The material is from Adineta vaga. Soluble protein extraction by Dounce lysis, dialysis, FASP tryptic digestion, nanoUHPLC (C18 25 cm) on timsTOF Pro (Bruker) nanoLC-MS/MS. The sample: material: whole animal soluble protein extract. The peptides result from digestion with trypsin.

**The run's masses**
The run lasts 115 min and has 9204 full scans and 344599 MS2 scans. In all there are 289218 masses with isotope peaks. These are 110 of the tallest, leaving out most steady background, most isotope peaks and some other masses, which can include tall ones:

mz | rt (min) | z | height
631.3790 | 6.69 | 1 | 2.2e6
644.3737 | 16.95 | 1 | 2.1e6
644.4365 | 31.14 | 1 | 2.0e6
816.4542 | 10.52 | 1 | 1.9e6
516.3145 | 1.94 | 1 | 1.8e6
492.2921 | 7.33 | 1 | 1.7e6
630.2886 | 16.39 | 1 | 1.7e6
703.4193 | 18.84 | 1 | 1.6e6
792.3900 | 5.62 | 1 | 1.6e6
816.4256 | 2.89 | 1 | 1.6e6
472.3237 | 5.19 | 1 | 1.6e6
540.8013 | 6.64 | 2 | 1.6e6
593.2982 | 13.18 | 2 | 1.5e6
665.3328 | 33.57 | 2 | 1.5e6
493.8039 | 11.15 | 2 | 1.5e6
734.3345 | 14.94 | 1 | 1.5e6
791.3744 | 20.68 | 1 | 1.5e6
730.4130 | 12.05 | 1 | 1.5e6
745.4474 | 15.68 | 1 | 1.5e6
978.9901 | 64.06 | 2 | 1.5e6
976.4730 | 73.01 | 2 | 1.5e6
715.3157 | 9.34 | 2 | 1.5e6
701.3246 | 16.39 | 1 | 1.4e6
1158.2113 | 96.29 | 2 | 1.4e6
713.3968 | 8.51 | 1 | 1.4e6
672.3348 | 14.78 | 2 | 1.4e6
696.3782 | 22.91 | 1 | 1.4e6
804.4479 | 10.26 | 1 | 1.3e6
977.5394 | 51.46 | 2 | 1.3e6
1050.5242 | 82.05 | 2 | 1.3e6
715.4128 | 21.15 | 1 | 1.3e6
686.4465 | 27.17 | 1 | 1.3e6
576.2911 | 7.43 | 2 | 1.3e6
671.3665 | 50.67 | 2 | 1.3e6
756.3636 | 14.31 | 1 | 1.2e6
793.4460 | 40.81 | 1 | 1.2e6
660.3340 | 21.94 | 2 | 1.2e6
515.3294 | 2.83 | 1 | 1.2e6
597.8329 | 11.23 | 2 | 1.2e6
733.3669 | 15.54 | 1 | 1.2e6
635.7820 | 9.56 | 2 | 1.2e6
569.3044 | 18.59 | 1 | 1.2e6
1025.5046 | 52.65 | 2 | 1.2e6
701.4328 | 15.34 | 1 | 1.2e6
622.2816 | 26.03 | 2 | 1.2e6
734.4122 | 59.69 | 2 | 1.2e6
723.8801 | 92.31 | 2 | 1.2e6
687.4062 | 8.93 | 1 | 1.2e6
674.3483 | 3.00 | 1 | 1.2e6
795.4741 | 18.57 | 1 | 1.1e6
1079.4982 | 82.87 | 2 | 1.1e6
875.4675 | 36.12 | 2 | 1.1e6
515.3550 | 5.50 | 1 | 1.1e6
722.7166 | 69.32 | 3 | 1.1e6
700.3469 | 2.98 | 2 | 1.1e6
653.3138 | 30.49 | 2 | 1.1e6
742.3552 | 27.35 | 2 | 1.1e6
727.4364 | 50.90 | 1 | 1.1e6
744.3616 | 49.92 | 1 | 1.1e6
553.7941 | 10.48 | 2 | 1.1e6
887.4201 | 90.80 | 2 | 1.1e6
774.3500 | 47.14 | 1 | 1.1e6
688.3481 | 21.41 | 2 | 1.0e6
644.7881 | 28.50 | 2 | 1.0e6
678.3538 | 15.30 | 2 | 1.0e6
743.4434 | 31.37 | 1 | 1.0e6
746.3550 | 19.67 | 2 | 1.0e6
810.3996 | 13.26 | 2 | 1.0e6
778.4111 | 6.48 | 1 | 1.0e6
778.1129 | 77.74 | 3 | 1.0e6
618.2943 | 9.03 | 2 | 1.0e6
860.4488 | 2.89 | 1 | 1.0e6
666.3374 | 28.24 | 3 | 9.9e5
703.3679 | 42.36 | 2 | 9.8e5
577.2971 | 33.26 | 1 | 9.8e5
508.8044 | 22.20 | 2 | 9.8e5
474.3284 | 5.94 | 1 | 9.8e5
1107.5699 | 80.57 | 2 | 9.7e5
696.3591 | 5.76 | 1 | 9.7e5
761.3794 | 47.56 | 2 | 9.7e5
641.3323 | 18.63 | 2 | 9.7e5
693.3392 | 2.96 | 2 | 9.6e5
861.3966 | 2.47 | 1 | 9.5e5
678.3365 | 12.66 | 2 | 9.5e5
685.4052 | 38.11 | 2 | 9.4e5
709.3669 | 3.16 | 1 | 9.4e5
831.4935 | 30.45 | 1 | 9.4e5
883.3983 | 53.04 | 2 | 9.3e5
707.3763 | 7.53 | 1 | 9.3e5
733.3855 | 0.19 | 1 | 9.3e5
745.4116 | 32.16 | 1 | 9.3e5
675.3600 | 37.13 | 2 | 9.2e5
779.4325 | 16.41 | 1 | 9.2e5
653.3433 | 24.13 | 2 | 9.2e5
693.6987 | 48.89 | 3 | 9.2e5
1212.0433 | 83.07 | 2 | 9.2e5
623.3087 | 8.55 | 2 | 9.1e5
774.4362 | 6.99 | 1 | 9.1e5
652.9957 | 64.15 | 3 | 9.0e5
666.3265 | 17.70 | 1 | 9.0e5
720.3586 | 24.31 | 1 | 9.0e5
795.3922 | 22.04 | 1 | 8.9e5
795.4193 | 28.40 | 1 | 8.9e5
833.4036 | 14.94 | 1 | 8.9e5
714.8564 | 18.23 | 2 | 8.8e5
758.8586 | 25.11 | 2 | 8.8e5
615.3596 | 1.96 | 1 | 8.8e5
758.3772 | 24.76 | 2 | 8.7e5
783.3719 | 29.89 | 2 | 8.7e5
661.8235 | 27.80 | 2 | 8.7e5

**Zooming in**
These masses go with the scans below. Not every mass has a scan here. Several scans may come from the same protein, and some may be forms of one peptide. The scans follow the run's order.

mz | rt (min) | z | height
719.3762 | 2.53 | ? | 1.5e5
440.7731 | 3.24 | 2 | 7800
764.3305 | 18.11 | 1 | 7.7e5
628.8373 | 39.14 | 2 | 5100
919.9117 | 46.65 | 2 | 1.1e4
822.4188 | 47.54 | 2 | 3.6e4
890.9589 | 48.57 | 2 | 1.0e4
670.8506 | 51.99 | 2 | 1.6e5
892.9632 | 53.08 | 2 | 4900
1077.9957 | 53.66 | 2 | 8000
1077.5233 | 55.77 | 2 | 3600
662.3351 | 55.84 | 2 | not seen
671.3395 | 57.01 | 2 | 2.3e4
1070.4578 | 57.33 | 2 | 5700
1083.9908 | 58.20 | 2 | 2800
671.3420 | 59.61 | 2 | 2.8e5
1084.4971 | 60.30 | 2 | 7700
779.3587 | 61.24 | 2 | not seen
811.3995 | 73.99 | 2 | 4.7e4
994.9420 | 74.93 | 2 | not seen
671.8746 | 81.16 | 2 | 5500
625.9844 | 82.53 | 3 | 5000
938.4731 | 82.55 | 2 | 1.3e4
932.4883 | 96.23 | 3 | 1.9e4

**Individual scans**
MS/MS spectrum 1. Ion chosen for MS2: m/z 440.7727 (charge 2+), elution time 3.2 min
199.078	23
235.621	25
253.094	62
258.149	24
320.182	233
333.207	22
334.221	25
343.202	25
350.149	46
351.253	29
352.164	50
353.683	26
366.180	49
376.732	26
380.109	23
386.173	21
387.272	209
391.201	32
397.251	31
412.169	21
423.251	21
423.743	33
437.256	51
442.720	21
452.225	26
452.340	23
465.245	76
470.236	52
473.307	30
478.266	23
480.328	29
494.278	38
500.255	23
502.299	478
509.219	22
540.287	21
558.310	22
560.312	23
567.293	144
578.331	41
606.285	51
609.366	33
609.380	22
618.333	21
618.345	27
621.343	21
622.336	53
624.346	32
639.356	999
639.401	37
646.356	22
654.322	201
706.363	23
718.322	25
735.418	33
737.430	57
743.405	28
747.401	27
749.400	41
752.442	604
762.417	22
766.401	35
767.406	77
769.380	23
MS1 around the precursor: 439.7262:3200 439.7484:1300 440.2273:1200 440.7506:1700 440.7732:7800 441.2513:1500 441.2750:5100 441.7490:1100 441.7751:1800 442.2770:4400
Matched peaks: {"HD internal": 253.09, "y(5)++": 320.18, "a(3)": 351.25, "HDV internal": 352.16, "LHD internal": 366.18, "y(3)": 387.27, "LHDV internal": 465.25, "b(4)": 494.28, "y(4)": 502.30, "y(5)-H2O": 621.34, "y(5)-NH3": 622.34, "y(5)": 639.36, "y(6)-NH3": 735.42, "y(6)": 752.44}
Call: KLHDVIR
Conf.: toss-up
Protein: Uncharacterized protein (OKA104_LOCUS14585, A0A818X0N1, Adineta steineri), if the peptide is right

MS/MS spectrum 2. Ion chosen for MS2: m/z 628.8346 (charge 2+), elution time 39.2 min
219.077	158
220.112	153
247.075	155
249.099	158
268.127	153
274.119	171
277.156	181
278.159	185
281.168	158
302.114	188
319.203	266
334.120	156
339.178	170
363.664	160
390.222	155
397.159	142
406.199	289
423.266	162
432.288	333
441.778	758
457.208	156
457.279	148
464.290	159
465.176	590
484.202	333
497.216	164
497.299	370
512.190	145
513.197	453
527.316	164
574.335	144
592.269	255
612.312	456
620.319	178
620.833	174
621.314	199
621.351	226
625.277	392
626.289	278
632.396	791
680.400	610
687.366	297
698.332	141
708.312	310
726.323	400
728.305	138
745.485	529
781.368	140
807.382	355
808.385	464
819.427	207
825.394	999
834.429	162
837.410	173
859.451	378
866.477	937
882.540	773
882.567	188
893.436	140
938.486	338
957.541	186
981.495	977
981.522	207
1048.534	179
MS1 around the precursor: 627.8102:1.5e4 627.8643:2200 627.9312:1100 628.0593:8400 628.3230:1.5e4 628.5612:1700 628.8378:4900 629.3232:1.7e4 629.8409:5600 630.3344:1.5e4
Matched peaks: {"a(2)": 219.08, "b(2)": 247.08, "y(3)": 319.20, "b(6)++": 363.66, "y(4)": 432.29, "y(8)++": 441.78, "y(9)-NH3++": 497.30, "b(4)": 512.19, "precursor-NH3++": 620.32, "b(5)": 625.28, "y(6)": 632.40, "a(6)": 698.33, "b(6)-H2O": 708.31, "b(6)": 726.32, "y(7)": 745.49, "b(7)-H2O": 807.38, "b(7)": 825.39, "y(8)": 882.54, "b(8)": 938.49}
Call: DMQHLTVLTAK
Conf.: near certain
Protein: Neuroendocrine convertase 2 (EDS130_LOCUS23166, A0A814YNK8, Adineta ricciae)

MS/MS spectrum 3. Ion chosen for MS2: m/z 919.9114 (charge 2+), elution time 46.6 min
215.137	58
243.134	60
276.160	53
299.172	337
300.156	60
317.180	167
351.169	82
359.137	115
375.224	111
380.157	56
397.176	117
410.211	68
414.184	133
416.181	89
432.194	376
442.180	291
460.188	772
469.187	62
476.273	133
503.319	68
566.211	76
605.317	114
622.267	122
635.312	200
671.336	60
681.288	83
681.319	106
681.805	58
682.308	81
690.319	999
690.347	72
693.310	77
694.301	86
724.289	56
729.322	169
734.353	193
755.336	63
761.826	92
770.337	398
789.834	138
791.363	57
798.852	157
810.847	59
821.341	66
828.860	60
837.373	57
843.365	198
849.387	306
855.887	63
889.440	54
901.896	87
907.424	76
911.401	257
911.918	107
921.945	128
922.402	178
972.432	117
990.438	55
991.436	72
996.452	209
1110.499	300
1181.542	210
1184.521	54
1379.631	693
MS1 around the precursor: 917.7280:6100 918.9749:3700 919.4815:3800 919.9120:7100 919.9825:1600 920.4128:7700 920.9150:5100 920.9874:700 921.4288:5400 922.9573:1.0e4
Matched peaks: none made
Call: not identified

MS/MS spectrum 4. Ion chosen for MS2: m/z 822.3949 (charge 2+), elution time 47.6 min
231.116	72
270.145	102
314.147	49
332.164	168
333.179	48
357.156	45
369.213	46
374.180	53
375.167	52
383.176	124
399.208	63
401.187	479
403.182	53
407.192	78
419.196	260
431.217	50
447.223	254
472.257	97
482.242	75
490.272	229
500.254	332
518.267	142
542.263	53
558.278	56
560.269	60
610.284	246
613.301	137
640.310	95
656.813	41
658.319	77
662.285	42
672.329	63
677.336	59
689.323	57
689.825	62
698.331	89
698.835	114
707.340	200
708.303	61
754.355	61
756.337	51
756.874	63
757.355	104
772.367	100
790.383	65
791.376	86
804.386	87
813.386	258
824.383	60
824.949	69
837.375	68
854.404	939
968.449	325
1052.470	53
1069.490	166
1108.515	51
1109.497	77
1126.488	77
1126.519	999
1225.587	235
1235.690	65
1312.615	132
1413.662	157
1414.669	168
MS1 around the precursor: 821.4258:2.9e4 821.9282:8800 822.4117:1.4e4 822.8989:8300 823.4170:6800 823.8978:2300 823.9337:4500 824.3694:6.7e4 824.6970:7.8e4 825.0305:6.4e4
Matched peaks: {"b(2)": 231.12, "b(3)-H2O": 314.15, "b(3)": 332.16, "y(3)": 333.18, "b(4)-H2O": 401.19, "b(4)": 419.20, "y(4)": 447.22, "a(5)": 490.27, "b(5)-H2O": 500.25, "b(5)": 518.27, "y(5)": 610.28, "y(11)++": 613.30, "y(12)++": 656.81, "b(7)-H2O": 658.32, "y(13)-H2O++": 698.33, "y(13)-NH3++": 698.84, "y(13)++": 707.34, "PFYNGE internal": 708.30, "y(14)++": 756.87, "y(6)": 757.36, "b(8)-H2O": 772.37, "b(8)": 790.38, "precursor-H2O++": 813.39, "y(7)-NH3": 837.38, "y(7)": 854.40, "y(8)": 968.45, "y(9)-NH3": 1052.47, "y(9)": 1069.49, "y(10)-H2O": 1108.52, "y(10)-NH3": 1109.50, "y(10)": 1126.52, "y(11)": 1225.59, "y(12)": 1312.62, "y(13)": 1413.66, "y(13) M+1": 1414.67}
Call: MVTSVGTNPFYNGEK
Conf.: near certain
Protein: riboflavin kinase (XAT740_LOCUS5010, A0A813VSZ8, Adineta ricciae)

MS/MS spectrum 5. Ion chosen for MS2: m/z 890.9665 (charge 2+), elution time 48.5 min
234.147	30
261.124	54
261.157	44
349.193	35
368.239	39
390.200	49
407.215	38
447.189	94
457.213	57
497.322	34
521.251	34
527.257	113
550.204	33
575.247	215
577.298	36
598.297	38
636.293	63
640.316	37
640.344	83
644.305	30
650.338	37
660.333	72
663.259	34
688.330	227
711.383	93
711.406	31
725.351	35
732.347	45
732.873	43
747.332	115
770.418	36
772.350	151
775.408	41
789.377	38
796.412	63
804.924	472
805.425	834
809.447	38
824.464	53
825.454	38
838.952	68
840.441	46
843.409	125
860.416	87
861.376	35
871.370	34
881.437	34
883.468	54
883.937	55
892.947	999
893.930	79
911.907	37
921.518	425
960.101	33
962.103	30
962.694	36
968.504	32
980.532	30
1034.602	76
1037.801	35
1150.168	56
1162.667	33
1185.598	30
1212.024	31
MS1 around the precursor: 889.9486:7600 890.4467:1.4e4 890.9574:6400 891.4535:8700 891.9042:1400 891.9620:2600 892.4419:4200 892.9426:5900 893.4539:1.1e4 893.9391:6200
Matched peaks: {"y(2)": 261.16, "y(3)": 390.20, "PYAD internal": 447.19, "y(4)": 527.26, "PYADQ internal": 575.25, "y(5)": 640.34, "PYADQI internal": 688.33, "y(6)": 711.38, "b(7)": 747.33, "y(14)-NH3++": 796.41, "y(14)++": 804.92, "y(14)++ M+1": 805.43, "y(7)": 824.46, "y(15)++": 840.44, "b(8)": 860.42, "y(8)": 921.52, "y(9)": 1034.60, "y(10)": 1162.67}
Call: TAPYADQIPLAIHENK
Conf.: near certain
Protein: Neuroendocrine convertase 2 (EDS130_LOCUS23166, A0A814YNK8, Adineta ricciae)

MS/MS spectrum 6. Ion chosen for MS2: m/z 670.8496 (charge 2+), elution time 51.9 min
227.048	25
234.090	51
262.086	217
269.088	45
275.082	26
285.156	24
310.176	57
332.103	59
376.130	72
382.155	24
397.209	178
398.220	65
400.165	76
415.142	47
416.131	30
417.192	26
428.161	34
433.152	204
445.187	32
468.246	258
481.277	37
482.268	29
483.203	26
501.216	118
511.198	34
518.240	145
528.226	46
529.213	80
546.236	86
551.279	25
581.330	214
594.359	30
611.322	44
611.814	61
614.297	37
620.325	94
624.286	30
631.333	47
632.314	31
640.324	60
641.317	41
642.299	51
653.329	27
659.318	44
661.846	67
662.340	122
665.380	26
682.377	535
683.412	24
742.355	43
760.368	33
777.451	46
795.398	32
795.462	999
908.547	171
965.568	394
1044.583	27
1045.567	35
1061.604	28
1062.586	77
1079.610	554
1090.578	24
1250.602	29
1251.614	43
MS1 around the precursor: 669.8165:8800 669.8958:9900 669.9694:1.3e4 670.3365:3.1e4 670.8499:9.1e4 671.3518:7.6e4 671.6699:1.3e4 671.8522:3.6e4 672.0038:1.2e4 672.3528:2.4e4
Matched peaks: {"a(2)": 234.09, "b(2)": 262.09, "C(+57.02)N internal": 275.08, "NGL internal": 285.16, "y(2)": 310.18, "C(+57.02)NG internal": 332.10, "b(3)": 376.13, "y(3)": 397.21, "b(4)-H2O": 415.14, "b(4)": 433.15, "C(+57.02)NGL internal": 445.19, "y(4)": 468.25, "a(5)": 518.24, "b(5)-H2O": 528.23, "b(5)-NH3": 529.21, "b(5)": 546.24, "y(5)": 581.33, "y(11)-H2O++": 611.32, "y(11)-NH3++": 611.81, "y(11)++": 620.33, "b(6)-NH3": 642.30, "b(6)": 659.32, "precursor-H2O++": 661.85, "precursor-NH3++": 662.34, "y(6)": 682.38, "b(7)-H2O": 742.36, "b(7)": 760.37, "y(7)-H2O": 777.45, "y(7)": 795.46, "y(8)": 908.55, "y(9)": 965.57, "y(10)-H2O": 1061.60, "y(10)-NH3": 1062.59, "y(10)": 1079.61}
Call: TC(+57.02)NGLLTLASYK
Conf.: near certain
Protein: LIM zinc-binding domain-containing protein (EDS130_LOCUS12486, A0A814DJB1, Adineta ricciae)

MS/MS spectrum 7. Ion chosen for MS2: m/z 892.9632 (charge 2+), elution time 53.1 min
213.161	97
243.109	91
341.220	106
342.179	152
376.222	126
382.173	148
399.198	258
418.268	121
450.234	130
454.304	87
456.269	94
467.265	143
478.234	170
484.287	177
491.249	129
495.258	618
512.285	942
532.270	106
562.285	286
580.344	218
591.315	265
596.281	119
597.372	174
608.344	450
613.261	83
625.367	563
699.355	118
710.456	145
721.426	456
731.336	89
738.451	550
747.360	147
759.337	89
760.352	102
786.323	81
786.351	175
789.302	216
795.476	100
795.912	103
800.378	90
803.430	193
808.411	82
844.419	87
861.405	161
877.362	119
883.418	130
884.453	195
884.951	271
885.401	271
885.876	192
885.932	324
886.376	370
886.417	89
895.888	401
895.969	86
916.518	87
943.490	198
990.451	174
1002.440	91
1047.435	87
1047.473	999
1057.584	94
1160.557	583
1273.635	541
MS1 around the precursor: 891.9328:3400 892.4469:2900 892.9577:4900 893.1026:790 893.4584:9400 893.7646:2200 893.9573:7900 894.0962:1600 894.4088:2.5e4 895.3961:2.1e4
Matched peaks: {"NLL internal": 341.22, "INN internal": 342.18, "y(3)": 376.22, "b(4)-NH3": 382.17, "b(4)": 399.20, "NLLL internal": 454.30, "a(5)": 484.29, "y(4)": 491.25, "b(5)-NH3": 495.26, "b(5)": 512.29, "y(5)": 562.29, "a(6)": 597.37, "b(6)-NH3": 608.34, "b(6)": 625.37, "a(7)": 710.46, "b(7)-NH3": 721.43, "b(7)": 738.45, "y(7)": 747.36, "b(8)": 795.48, "y(8)": 861.41, "precursor-NH3++": 884.45, "precursor-NH3++ M+1": 884.95, "y(9)": 990.45, "y(10)": 1047.47, "y(11)": 1160.56, "y(12)": 1273.64}
Call: GINNLLLGENNAADQTK
Conf.: near certain
Protein: ER membrane protein complex subunit 3 (BJG266_LOCUS19714, A0A814UG26, Adineta steineri)

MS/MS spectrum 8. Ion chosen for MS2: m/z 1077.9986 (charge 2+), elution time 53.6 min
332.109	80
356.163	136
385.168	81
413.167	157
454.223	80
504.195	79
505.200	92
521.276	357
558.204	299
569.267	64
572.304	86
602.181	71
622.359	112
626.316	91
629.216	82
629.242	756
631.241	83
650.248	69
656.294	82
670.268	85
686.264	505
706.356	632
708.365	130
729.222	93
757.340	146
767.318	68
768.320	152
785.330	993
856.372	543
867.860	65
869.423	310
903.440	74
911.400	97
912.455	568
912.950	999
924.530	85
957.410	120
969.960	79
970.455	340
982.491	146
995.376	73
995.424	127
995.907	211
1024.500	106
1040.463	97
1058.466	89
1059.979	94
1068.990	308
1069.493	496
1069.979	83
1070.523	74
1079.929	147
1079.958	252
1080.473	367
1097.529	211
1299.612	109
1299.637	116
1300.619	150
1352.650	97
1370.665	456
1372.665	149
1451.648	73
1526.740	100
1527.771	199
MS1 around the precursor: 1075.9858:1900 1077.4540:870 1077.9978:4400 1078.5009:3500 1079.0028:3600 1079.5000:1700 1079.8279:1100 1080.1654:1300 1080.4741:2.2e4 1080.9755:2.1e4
Matched peaks: {"b(3)": 332.11, "DPQ(+0.98)A internal": 413.17, "y(4)": 521.28, "b(5)": 558.20, "b(6)": 629.24, "b(7)": 686.26, "y(6)": 706.36, "a(8)": 757.34, "b(8)-H2O": 767.32, "b(8)": 785.33, "b(9)": 856.37, "y(7)": 869.42, "y(17)-H2O++": 903.44, "y(17)++": 912.46, "y(17)++ M+1": 912.95, "b(10)": 957.41, "y(18)++": 969.96, "y(8)": 982.49, "b(11)-H2O": 1040.46, "b(11)": 1058.47, "precursor-H2O++": 1068.99, "precursor-NH3++": 1069.49, "y(9)": 1097.53, "y(11)": 1299.64, "y(12)-H2O": 1352.65, "y(12)": 1370.67, "y(14)": 1526.74}
Call: SEDPQ(+0.98)AGVATTDLYGQC(+57.02)TLK
Conf.: near certain
Protein: Neuroendocrine convertase 2 (EDS130_LOCUS23166, A0A814YNK8, Adineta ricciae)

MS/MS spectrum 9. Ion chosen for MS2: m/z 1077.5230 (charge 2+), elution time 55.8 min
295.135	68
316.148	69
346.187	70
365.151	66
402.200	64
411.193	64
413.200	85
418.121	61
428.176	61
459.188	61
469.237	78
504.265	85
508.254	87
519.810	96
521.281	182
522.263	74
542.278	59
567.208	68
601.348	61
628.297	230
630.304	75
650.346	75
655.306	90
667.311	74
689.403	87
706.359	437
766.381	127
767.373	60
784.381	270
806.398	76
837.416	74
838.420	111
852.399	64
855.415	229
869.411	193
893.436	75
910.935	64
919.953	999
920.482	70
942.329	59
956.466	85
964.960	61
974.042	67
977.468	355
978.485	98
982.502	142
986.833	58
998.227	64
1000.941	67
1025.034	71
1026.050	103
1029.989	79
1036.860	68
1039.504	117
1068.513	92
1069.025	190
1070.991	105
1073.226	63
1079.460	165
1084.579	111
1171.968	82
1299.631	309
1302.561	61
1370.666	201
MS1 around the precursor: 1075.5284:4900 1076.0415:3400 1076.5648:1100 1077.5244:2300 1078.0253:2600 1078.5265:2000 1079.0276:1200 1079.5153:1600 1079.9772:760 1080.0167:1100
Compared with scan 8, this peptide measures about 0.95 Da lighter. The peaks in common include that scan's y(4), y(6), y(7), y(8), y(11) and y(12).
Matched peaks: {"y(4)": 521.28, "y(6)": 706.36, "y(7)-NH3": 852.40, "y(7)": 869.41, "y(8)": 982.50, "precursor-H2O++": 1068.51, "y(11)": 1299.63, "y(12)": 1370.67}
Call: SEDPQAGVATTDLYGQC(+57.02)TLK
Conf.: very likely
Protein: Neuroendocrine convertase 2 (EDS130_LOCUS23166, A0A814YNK8, Adineta ricciae)

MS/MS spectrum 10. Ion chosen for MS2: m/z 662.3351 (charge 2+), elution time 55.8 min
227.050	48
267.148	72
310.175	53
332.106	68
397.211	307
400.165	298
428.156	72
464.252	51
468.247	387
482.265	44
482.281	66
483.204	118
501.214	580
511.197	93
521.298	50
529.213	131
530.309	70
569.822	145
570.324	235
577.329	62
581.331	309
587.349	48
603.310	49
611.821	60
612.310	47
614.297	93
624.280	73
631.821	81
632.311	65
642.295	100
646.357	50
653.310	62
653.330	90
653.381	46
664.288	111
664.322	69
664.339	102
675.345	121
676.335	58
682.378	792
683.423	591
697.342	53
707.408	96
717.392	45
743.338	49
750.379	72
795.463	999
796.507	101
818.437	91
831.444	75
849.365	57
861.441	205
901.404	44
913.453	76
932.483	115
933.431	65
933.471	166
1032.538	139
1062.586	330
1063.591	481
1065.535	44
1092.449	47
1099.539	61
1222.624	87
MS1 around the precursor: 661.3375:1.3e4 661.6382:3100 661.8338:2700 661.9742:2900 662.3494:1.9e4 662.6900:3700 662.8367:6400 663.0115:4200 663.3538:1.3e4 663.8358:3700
Against scan 6, the neutral mass is about 17.03 Da lighter. Recurring here: scan 6's y(2), y(3), y(4), y(5), y(6) and y(7). Moved by the same mass, divided by the ion's charge: that scan's b(5) to 529.21, b(6) to 642.30, b(7) to 743.34, y(10) to 1062.59, y(11)++ to 611.82.
Matched peaks: {"y(2)": 310.18, "y(3)": 397.21, "y(4)": 468.25, "a(5)": 501.21, "b(5)-H2O": 511.20, "b(5)": 529.21, "y(5)": 581.33, "y(11)++": 611.82, "a(6)": 614.30, "b(6)-H2O": 624.28, "b(6)": 642.30, "precursor-H2O++": 653.33, "y(6)": 682.38, "b(7)": 743.34, "y(7)": 795.46, "y(10)": 1062.59, "y(11)": 1222.62}
Call: TC(+57.02)N(-17.03)GLLTLASYK
Conf.: likely
Protein: LIM zinc-binding domain-containing protein (EDS130_LOCUS12486, A0A814DJB1, Adineta ricciae), if the peptide is right

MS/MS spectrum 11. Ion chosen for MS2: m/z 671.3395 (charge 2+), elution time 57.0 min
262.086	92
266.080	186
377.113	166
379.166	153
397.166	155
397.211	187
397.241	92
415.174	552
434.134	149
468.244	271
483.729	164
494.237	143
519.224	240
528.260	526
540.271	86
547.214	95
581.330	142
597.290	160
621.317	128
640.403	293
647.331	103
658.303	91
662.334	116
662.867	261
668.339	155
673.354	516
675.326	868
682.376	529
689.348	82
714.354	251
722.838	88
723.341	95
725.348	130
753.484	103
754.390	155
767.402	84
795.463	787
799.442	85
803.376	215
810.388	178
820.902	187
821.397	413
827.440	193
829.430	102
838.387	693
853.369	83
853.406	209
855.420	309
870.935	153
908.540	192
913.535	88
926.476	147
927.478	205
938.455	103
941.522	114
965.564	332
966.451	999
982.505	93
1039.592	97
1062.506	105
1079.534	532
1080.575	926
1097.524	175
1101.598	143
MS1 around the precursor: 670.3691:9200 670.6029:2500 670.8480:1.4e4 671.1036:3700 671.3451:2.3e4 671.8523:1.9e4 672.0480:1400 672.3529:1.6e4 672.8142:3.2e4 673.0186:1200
Relative to scan 6, this peptide measures about 0.98 Da heavier. Shared peaks include scan 6's b(2), y(3), y(4), y(5), y(6), y(7), y(8) and y(9). Shifted by that mass: that scan's b(3) to 377.11, b(4) to 434.13, b(5) to 547.21, y(10) to 1080.58.
Matched peaks: {"b(2)": 262.09, "b(3)": 377.11, "y(3)": 397.21, "b(4)": 434.13, "y(4)": 468.24, "a(5)": 519.22, "b(5)": 547.21, "y(5)": 581.33, "precursor-H2O++": 662.33, "y(6)": 682.38, "y(7)": 795.46, "y(8)": 908.54, "y(9)": 965.56, "y(10)": 1080.58}
Call: TC(+57.02)N(+0.98)GLLTLASYK
Conf.: near certain
Protein: LIM zinc-binding domain-containing protein (EDS130_LOCUS12486, A0A814DJB1, Adineta ricciae)

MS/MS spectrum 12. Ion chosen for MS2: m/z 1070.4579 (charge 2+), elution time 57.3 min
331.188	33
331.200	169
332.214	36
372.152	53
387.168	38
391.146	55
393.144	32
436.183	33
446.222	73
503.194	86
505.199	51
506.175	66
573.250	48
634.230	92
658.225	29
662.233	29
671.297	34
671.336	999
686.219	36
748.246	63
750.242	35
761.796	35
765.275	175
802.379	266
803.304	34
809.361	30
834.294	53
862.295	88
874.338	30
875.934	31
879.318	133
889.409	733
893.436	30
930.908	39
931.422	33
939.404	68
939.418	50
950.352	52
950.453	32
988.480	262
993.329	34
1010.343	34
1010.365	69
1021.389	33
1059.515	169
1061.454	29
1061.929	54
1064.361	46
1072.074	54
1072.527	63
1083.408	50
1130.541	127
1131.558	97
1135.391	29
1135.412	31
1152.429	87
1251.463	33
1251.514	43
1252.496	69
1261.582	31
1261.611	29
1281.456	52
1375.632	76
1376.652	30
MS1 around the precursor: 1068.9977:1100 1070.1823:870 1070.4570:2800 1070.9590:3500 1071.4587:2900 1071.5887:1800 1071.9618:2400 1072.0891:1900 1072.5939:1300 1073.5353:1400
Matched peaks: {"y(3)": 331.20, "QDQ internal": 372.15, "b(3)": 391.15, "y(4)": 446.22, "MQDQ internal": 503.19, "b(4)": 506.18, "b(5)": 634.23, "y(6)": 671.34, "b(6)-NH3": 748.25, "b(6)": 765.28, "y(7)": 802.38, "y(15)-NH3++": 809.36, "b(7)-NH3": 862.30, "b(7)": 879.32, "y(8)": 889.41, "y(17)-NH3++": 930.91, "y(17)++": 939.42, "y(9)": 988.48, "b(8)-NH3": 993.33, "b(8)": 1010.37, "y(10)": 1059.52, "precursor-H2O++": 1061.45, "precursor-NH3++": 1061.93, "b(9)-NH3": 1064.36, "y(11)": 1130.54, "b(10)-NH3": 1135.41, "b(10)": 1152.43, "b(11)": 1251.51, "y(12)": 1261.58, "y(13)": 1375.63}
Call: MMQDQMNMAAVSMPQDPSK
Conf.: near certain
Protein: ER membrane protein complex subunit 3 (BJG266_LOCUS19714, A0A814UG26, Adineta steineri)

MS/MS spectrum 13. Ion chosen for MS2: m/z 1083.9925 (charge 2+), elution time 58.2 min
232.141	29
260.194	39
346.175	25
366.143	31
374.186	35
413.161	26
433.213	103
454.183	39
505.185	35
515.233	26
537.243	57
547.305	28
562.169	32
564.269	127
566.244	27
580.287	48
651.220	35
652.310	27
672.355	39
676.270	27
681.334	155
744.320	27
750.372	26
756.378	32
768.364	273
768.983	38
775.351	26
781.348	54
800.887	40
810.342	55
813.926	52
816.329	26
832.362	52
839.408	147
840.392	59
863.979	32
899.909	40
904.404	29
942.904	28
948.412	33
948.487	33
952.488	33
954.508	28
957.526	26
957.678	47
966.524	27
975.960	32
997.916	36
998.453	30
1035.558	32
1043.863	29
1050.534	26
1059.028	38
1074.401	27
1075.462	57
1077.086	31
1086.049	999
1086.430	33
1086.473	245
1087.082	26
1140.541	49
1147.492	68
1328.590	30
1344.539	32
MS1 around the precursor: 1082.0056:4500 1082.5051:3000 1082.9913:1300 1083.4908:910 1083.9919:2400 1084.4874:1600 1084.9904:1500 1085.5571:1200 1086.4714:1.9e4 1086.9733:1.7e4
Matched peaks: {"y(2)": 232.14, "y(4)": 433.21, "b(5)": 564.27, "y(5)": 580.29, "y(6)": 681.33, "y(7)": 768.36, "y(8)": 839.41, "y(9)": 952.49, "precursor-NH3++": 1075.46}
Call: TALYDESC(+57.02)SSTLASTFSNGR
Conf.: very likely
Protein: Neuroendocrine convertase 2 (EDS130_LOCUS23166, A0A814YNK8, Adineta ricciae)

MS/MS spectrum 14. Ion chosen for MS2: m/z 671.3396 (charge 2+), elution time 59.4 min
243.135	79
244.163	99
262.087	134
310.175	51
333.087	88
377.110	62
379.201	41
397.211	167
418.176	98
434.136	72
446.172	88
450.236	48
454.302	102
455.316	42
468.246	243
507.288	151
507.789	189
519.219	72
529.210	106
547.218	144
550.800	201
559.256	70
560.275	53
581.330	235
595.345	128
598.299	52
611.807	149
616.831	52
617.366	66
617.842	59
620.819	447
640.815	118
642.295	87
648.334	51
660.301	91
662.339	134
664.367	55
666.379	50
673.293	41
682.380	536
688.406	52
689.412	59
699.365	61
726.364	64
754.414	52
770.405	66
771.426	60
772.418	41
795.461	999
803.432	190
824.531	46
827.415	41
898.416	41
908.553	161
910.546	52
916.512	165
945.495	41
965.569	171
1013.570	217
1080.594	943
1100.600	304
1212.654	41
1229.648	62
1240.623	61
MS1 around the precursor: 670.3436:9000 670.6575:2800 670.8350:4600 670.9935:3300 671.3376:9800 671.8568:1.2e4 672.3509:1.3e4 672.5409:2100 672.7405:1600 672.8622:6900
The same precursor as scan 11, but 2 min later. Recurring here: that scan's y(3), y(4), y(5), y(6), y(7), y(8), y(9) and y(10).
Matched peaks: {"b(2)": 262.09, "y(2)": 310.18, "C(+57.02)N(+0.98)G internal": 333.09, "b(3)": 377.11, "y(3)-H2O": 379.20, "y(3)": 397.21, "b(4)": 434.14, "C(+57.02)N(+0.98)GL internal": 446.17, "y(4)-H2O": 450.24, "y(4)": 468.25, "b(5)-H2O": 529.21, "b(5)": 547.22, "y(5)": 581.33, "y(11)-H2O++": 611.81, "y(11)++": 620.82, "b(6)-H2O": 642.30, "b(6)": 660.30, "precursor-H2O++": 662.34, "y(6)-H2O": 664.37, "y(6)": 682.38, "y(7)": 795.46, "y(8)": 908.55, "y(9)": 965.57, "y(10)": 1080.59, "y(11)": 1240.62}
Call: TC(+57.02)N(+0.98)GLLTLASYK
Conf.: near certain
Protein: LIM zinc-binding domain-containing protein (EDS130_LOCUS12486, A0A814DJB1, Adineta ricciae)

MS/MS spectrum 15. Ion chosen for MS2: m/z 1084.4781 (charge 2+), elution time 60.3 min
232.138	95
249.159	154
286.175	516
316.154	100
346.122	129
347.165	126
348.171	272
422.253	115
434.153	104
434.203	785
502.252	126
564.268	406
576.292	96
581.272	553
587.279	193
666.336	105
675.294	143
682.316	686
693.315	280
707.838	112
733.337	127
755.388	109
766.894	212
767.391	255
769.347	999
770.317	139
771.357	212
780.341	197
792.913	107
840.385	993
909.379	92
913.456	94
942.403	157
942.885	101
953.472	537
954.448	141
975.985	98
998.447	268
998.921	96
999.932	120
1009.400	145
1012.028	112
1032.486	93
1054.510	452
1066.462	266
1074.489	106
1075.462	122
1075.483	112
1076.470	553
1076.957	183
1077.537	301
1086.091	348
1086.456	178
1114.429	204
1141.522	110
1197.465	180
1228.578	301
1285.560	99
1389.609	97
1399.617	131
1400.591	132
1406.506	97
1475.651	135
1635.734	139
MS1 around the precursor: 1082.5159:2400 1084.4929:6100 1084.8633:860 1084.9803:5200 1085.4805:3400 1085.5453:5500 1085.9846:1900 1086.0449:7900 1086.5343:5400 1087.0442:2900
Against scan 13, this peptide measures about 0.97 Da heavier. The peaks in common include scan 13's b(5) and y(2). Shifted by that mass: that scan's y(5) to 581.27, y(6) to 682.32, y(7) to 769.35, y(8) to 840.39, y(9) to 953.47.
Matched peaks: {"y(2)": 232.14, "b(3)": 286.18, "y(3)": 347.17, "y(4)": 434.20, "b(5)": 564.27, "y(5)": 581.27, "b(6)-H2O": 675.29, "y(6)": 682.32, "b(6)": 693.32, "y(7)": 769.35, "b(7)": 780.34, "y(8)": 840.39, "y(9)": 953.47, "y(18)++": 998.45, "b(9)-H2O": 1009.40, "y(10)": 1054.51, "precursor-H2O++": 1075.46, "b(10)": 1114.43, "b(11)-H2O": 1197.47, "y(12)": 1228.58, "b(13)": 1399.62, "y(14)": 1475.65}
Call: TALYDESC(+57.02)SSTLASTFSN(+0.98)GR
Conf.: very likely
Protein: Neuroendocrine convertase 2 (EDS130_LOCUS23166, A0A814YNK8, Adineta ricciae)

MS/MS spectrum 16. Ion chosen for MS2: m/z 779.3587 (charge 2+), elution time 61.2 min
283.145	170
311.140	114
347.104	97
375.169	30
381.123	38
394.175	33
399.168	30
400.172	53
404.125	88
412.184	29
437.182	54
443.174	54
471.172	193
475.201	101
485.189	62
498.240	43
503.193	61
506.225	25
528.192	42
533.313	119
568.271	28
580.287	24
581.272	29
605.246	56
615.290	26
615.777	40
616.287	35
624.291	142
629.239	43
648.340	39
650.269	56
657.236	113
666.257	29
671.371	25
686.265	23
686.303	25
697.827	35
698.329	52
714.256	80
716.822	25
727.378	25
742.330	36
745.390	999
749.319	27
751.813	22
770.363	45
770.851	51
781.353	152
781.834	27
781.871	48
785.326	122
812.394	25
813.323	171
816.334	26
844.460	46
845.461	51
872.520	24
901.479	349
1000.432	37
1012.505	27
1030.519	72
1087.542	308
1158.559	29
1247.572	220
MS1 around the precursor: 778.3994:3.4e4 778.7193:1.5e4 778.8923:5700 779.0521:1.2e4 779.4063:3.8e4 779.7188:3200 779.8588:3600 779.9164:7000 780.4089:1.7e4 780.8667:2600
Matched peaks: {"a(2)": 283.15, "b(2)": 311.14, "C(+57.02)GE internal": 347.10, "C(+57.02)GEG internal": 404.13, "a(3)": 443.17, "b(3)": 471.17, "b(4)": 528.19, "y(4)": 533.31, "y(11)-H2O++": 615.29, "y(11)-NH3++": 615.78, "y(11)++": 624.29, "a(5)": 629.24, "y(5)": 648.34, "b(5)": 657.24, "a(6)": 686.27, "y(12)++": 697.83, "y(12)++ M+1": 698.33, "b(6)": 714.26, "y(6)-H2O": 727.38, "y(6)": 745.39, "precursor-NH3++": 770.85, "a(7)": 785.33, "b(7)": 813.32, "y(7)": 844.46, "y(8)": 901.48, "y(9)-H2O": 1012.51, "y(9)": 1030.52, "y(10)": 1087.54, "y(11)": 1247.57}
Call: YFC(+57.02)GEGVPDW(+15.99)IAK
Conf.: likely
Protein: Uncharacterized protein (OKA104_LOCUS14585, A0A818X0N1, Adineta steineri), if the peptide is right

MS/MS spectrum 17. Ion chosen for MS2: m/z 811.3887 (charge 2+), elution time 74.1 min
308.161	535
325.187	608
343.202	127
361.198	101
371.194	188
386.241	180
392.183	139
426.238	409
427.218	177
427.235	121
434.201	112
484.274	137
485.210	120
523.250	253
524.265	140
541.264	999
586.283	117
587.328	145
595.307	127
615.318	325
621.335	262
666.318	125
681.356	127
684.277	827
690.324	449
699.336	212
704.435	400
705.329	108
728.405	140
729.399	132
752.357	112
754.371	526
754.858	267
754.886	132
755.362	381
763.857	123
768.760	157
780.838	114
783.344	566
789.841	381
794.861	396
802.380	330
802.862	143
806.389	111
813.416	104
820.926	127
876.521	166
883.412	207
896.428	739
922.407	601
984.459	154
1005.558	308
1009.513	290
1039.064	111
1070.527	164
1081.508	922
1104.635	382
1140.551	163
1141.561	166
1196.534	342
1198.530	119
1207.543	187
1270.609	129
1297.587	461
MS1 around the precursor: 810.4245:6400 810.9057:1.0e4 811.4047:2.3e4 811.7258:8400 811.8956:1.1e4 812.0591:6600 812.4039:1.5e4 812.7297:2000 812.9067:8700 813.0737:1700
Matched peaks: {"b(3)-NH3": 308.16, "b(3)": 325.19, "b(4)": 426.24, "PITD internal": 427.22, "b(5)-H2O": 523.25, "b(5)": 541.26, "y(5)": 621.34, "y(6)": 752.36, "y(13)++": 754.37, "precursor-H2O++": 802.38, "precursor-NH3++": 802.86, "y(7)": 883.41, "y(8)": 984.46, "y(9)": 1081.51, "y(10)": 1196.53, "y(11)": 1297.59}
Call: NPITDPTMMTEMLK
Conf.: near certain
Protein: ER membrane protein complex subunit 3 (BJG266_LOCUS19714, A0A814UG26, Adineta steineri)

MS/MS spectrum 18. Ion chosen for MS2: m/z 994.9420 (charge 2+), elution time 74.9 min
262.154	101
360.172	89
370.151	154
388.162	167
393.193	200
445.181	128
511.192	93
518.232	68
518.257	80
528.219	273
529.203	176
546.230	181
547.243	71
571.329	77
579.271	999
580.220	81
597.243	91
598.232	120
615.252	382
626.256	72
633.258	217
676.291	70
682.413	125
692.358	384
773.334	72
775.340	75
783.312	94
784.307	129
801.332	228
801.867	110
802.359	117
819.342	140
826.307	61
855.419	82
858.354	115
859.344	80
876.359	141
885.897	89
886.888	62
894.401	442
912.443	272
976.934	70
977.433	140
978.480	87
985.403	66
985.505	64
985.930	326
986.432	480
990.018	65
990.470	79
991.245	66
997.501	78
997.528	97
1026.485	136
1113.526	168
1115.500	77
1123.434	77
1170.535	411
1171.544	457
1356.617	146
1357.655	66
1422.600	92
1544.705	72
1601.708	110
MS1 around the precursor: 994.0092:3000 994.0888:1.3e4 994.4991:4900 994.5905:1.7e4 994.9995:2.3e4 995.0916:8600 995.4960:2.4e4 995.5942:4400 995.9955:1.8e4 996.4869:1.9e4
Matched peaks: {"y(2)": 262.15, "a(3)": 360.17, "b(3)-H2O": 370.15, "b(3)": 388.16, "y(3)": 393.19, "b(4)": 445.18, "b(5)-H2O": 528.22, "b(5)-NH3": 529.20, "b(5)": 546.23, "y(4)": 579.27, "b(6)-H2O": 615.25, "b(6)": 633.26, "y(5)": 692.36, "b(7)-H2O": 801.33, "b(7)": 819.34, "y(6)": 855.42, "b(8)-H2O": 858.35, "b(8)-NH3": 859.34, "b(8)": 876.36, "y(15)-NH3++": 885.90, "y(15)++": 894.40, "y(7)": 912.44, "precursor-H2O++": 985.93, "precursor-NH3++": 986.43, "y(8)": 1026.49, "y(9)": 1113.53, "y(10)": 1170.54, "y(10) M+1": 1171.54, "y(11)": 1356.62, "y(13)": 1544.71, "y(14)": 1601.71}
Call: NSWGTSWGSNGYIWMSR
Conf.: near certain
Protein: Cathepsin L (OKA104_LOCUS5901, A0A818M972, Adineta steineri)

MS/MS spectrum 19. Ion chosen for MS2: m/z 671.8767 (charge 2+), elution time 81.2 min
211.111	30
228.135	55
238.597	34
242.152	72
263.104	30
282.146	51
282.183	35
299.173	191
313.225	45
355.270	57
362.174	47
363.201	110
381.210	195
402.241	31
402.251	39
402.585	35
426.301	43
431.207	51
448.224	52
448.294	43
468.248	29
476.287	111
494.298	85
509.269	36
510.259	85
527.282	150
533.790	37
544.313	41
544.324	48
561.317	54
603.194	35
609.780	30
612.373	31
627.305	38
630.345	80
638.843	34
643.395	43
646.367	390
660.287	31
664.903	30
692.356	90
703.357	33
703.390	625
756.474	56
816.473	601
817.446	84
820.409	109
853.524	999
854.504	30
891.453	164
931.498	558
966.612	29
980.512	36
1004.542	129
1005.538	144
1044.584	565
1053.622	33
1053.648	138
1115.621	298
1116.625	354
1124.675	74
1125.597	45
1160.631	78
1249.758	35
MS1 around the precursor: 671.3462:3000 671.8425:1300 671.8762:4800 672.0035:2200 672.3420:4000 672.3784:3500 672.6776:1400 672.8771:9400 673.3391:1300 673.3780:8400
Matched peaks: {"b(2)-NH3": 211.11, "b(2)": 228.14, "b(3)-NH3": 282.15, "b(3)": 299.17, "b(5)-H2O": 509.27, "b(5)-NH3": 510.26, "b(5)": 527.28, "y(5)": 646.37, "y(6)": 703.39, "y(7)": 816.47, "y(8)": 931.50, "y(9)": 1044.58, "y(10)": 1115.62, "y(10) M+1": 1116.63}
Call: NLALDLGPFNIR
Conf.: near certain
Protein: Uncharacterized protein (EDS130_LOCUS16528, A0A815H7Y6, Adineta ricciae)
Likely also present: ALGVLAQMIWSR, 2+, precursor 672.88. Ions: b(3) 242.15, y(4) 561.32, y(5) 692.36, y(6) 820.41, y(7) 891.45, y(10) 1160.63

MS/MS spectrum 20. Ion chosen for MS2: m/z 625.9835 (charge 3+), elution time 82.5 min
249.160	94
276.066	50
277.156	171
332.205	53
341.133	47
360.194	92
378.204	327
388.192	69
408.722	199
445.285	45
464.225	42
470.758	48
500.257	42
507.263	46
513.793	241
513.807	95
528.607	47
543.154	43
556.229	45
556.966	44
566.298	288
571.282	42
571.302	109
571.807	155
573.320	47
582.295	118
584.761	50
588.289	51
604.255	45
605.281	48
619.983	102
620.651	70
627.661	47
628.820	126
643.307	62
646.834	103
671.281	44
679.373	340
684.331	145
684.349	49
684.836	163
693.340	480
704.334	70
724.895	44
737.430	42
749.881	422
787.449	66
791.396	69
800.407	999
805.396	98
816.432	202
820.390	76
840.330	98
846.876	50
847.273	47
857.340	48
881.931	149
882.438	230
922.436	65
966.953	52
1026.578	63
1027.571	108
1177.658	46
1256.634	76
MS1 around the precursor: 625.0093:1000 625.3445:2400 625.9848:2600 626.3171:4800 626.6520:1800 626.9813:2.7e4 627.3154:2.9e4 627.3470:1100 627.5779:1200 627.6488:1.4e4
Matched peaks: {"a(2)": 249.16, "b(2)": 277.16, "b(3)-H2O": 360.19, "b(3)": 378.20, "y(6)++": 408.72, "y(12)+++": 500.26, "y(8)++": 513.79, "y(4)": 566.30, "y(9)++": 571.30, "y(9)++ M+1": 571.81, "precursor-H2O+++": 619.98, "y(10)++": 628.82, "b(11)-H2O++": 646.83, "y(5)": 679.37, "y(11)-H2O++": 684.33, "y(11)-NH3++": 684.84, "y(11)++": 693.34, "y(12)++": 749.88, "y(13)-H2O++": 791.40, "y(13)++": 800.41, "y(6)": 816.43, "y(14)++": 881.93, "y(14)++ M+1": 882.44, "y(8)": 1026.58, "y(10)": 1256.63}
Call: LYTLEDDPLHLLYDR
Conf.: very likely
Protein: Uncharacterized protein (XAT740_LOCUS9122, A0A814B3J4, Adineta ricciae)

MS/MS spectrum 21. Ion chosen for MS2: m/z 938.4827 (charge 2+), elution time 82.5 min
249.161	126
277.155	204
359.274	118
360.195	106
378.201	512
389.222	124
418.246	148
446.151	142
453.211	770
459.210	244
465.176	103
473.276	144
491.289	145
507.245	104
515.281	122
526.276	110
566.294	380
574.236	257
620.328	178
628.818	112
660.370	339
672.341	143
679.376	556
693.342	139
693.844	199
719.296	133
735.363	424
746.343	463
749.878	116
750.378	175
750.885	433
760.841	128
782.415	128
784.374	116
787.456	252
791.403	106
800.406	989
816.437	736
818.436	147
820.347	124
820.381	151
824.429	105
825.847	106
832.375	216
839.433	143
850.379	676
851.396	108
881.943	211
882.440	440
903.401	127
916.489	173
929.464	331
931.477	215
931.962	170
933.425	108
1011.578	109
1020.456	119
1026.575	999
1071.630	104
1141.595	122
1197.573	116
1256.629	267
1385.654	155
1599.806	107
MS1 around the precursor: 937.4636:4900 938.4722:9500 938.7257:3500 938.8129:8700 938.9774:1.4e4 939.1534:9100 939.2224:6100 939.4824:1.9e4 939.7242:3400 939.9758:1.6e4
The same neutral mass as scan 20, at another charge and at about the same time. The peaks in common include that scan's y(6), y(8), y(10), y(10)++, y(11)++, y(12)++, y(13)++ and y(14)++.
Matched peaks: {"a(2)": 249.16, "b(2)": 277.16, "b(3)-H2O": 360.20, "b(3)": 378.20, "y(3)": 453.21, "TLED internal": 459.21, "b(4)-H2O": 473.28, "b(4)": 491.29, "YTLE internal": 507.25, "y(4)": 566.29, "b(5)": 620.33, "y(10)++": 628.82, "y(5)": 679.38, "y(11)++": 693.34, "y(11)++ M+1": 693.84, "b(6)": 735.36, "y(12)++": 749.88, "y(12)++ M+1": 750.38, "y(13)-H2O++": 791.40, "y(13)++": 800.41, "y(6)": 816.44, "b(7)-H2O": 832.38, "b(7)": 850.38, "y(14)++": 881.94, "y(14)++ M+1": 882.44, "precursor-H2O++": 929.46, "y(8)": 1026.58, "y(9)": 1141.60, "b(10)": 1197.57, "y(10)": 1256.63, "y(11)": 1385.65, "y(13)": 1599.81}
Call: LYTLEDDPLHLLYDR
Conf.: near certain
Protein: Uncharacterized protein (XAT740_LOCUS9122, A0A814B3J4, Adineta ricciae)

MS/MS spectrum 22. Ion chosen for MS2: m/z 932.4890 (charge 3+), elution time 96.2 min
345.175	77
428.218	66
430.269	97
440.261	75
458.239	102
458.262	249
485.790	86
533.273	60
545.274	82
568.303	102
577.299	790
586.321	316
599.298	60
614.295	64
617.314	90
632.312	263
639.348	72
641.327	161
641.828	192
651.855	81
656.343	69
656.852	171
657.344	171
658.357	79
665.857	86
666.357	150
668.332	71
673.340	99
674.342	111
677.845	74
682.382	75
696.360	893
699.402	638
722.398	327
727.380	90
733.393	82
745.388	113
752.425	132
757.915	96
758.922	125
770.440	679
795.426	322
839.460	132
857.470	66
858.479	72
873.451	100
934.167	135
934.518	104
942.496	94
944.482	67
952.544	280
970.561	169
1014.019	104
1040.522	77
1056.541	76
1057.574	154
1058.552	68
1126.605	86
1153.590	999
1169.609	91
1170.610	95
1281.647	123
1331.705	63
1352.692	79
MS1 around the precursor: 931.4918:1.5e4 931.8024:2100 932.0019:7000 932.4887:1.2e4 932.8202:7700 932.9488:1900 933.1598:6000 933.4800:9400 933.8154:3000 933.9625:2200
Matched peaks: {"b(4)": 345.18, "a(5)": 430.27, "SWIA internal": 458.24, "b(5)": 458.26, "b(6)-H2O": 568.30, "y(10)++": 577.30, "b(6)": 586.32, "y(5)": 599.30, "y(11)-H2O++": 632.31, "y(11)++": 641.33, "y(11)++ M+1": 641.83, "y(12)-NH3++": 668.33, "b(7)-NH3": 682.38, "y(6)": 696.36, "b(7)": 699.40, "y(13)++": 733.39, "b(8)-H2O": 752.43, "b(8)": 770.44, "y(7)": 795.43, "b(9)-H2O": 839.46, "b(9)": 857.47, "b(9) M+1": 858.48, "y(8)": 942.50, "b(10)-H2O": 952.54, "b(10)": 970.56, "y(19)-NH3++": 1040.52, "y(9)": 1056.54, "b(11)": 1057.57, "b(12)-H2O": 1126.61, "y(10)": 1153.59, "y(21)++": 1169.61, "y(11)": 1281.65, "y(12)": 1352.69}
Call: SGSIIQLASISSWIAQPNFVPYSTTK
Conf.: near certain
Protein: Uncharacterized protein (EDS130_LOCUS16528, A0A815H7Y6, Adineta ricciae)

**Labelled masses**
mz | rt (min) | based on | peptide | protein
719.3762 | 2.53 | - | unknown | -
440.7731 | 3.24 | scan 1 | KLHDVIR (uncertain) | Uncharacterized protein (A0A818X0N1), if the peptide is right
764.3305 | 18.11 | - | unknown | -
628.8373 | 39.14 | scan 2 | DMQHLTVLTAK | Neuroendocrine convertase 2 (A0A814YNK8)
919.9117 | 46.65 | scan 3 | unknown | -
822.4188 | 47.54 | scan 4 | MVTSVGTNPFYNGEK | riboflavin kinase (A0A813VSZ8)
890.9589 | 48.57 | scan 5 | TAPYADQIPLAIHENK | Neuroendocrine convertase 2 (A0A814YNK8)
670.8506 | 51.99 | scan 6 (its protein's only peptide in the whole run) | TC(+57.02)NGLLTLASYK | LIM zinc-binding domain-containing protein (A0A814DJB1) (rests on one peptide)
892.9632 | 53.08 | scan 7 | GINNLLLGENNAADQTK | ER membrane protein complex subunit 3 (A0A814UG26)
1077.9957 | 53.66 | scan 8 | SEDPQ(+0.98)AGVATTDLYGQC(+57.02)TLK | Neuroendocrine convertase 2 (A0A814YNK8)
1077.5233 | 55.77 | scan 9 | SEDPQAGVATTDLYGQC(+57.02)TLK | Neuroendocrine convertase 2 (A0A814YNK8)
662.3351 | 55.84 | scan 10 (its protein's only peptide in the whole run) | TC(+57.02)N(-17.03)GLLTLASYK (uncertain) | LIM zinc-binding domain-containing protein (A0A814DJB1), if the peptide is right (rests on one peptide)
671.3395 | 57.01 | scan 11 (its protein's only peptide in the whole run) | TC(+57.02)N(+0.98)GLLTLASYK | LIM zinc-binding domain-containing protein (A0A814DJB1) (rests on one peptide)
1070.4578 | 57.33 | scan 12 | MMQDQMNMAAVSMPQDPSK | ER membrane protein complex subunit 3 (A0A814UG26)
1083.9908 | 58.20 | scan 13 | TALYDESC(+57.02)SSTLASTFSNGR | Neuroendocrine convertase 2 (A0A814YNK8)
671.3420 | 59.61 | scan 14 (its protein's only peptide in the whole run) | TC(+57.02)N(+0.98)GLLTLASYK | LIM zinc-binding domain-containing protein (A0A814DJB1) (rests on one peptide)
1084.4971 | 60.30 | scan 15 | TALYDESC(+57.02)SSTLASTFSN(+0.98)GR | Neuroendocrine convertase 2 (A0A814YNK8)
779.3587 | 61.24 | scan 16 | YFC(+57.02)GEGVPDW(+15.99)IAK (uncertain) | Uncharacterized protein (A0A818X0N1), if the peptide is right
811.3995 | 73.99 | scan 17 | NPITDPTMMTEMLK | ER membrane protein complex subunit 3 (A0A814UG26)
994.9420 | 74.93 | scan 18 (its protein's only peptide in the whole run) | NSWGTSWGSNGYIWMSR | Cathepsin L (A0A818M972) (rests on one peptide)
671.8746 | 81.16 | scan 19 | NLALDLGPFNIR | Uncharacterized protein (A0A815H7Y6)
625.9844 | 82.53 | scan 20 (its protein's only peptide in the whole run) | LYTLEDDPLHLLYDR | Uncharacterized protein (A0A814B3J4) (rests on one peptide)
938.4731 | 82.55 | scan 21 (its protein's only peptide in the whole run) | LYTLEDDPLHLLYDR | Uncharacterized protein (A0A814B3J4) (rests on one peptide)
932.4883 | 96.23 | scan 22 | SGSIIQLASISSWIAQPNFVPYSTTK | Uncharacterized protein (A0A815H7Y6)

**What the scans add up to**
- Scans 2, 5, 8, 9, 13 and 15: 4 peptides of Neuroendocrine convertase 2 (EDS130_LOCUS23166, A0A814YNK8, Adineta ricciae). These scans cover residues 321-360, 389-399 and 601-616 of its 656 residues.
- Scans 7, 12 and 17: 3 peptides of ER membrane protein complex subunit 3 (BJG266_LOCUS19714, A0A814UG26, Adineta steineri). These scans cover residues 98-111 and 180-215 of its 250 residues.
- Scans 19 and 22: 2 peptides of Uncharacterized protein (EDS130_LOCUS16528, A0A815H7Y6, Adineta ricciae). These scans cover residues 153-178 and 187-198 of its 274 residues.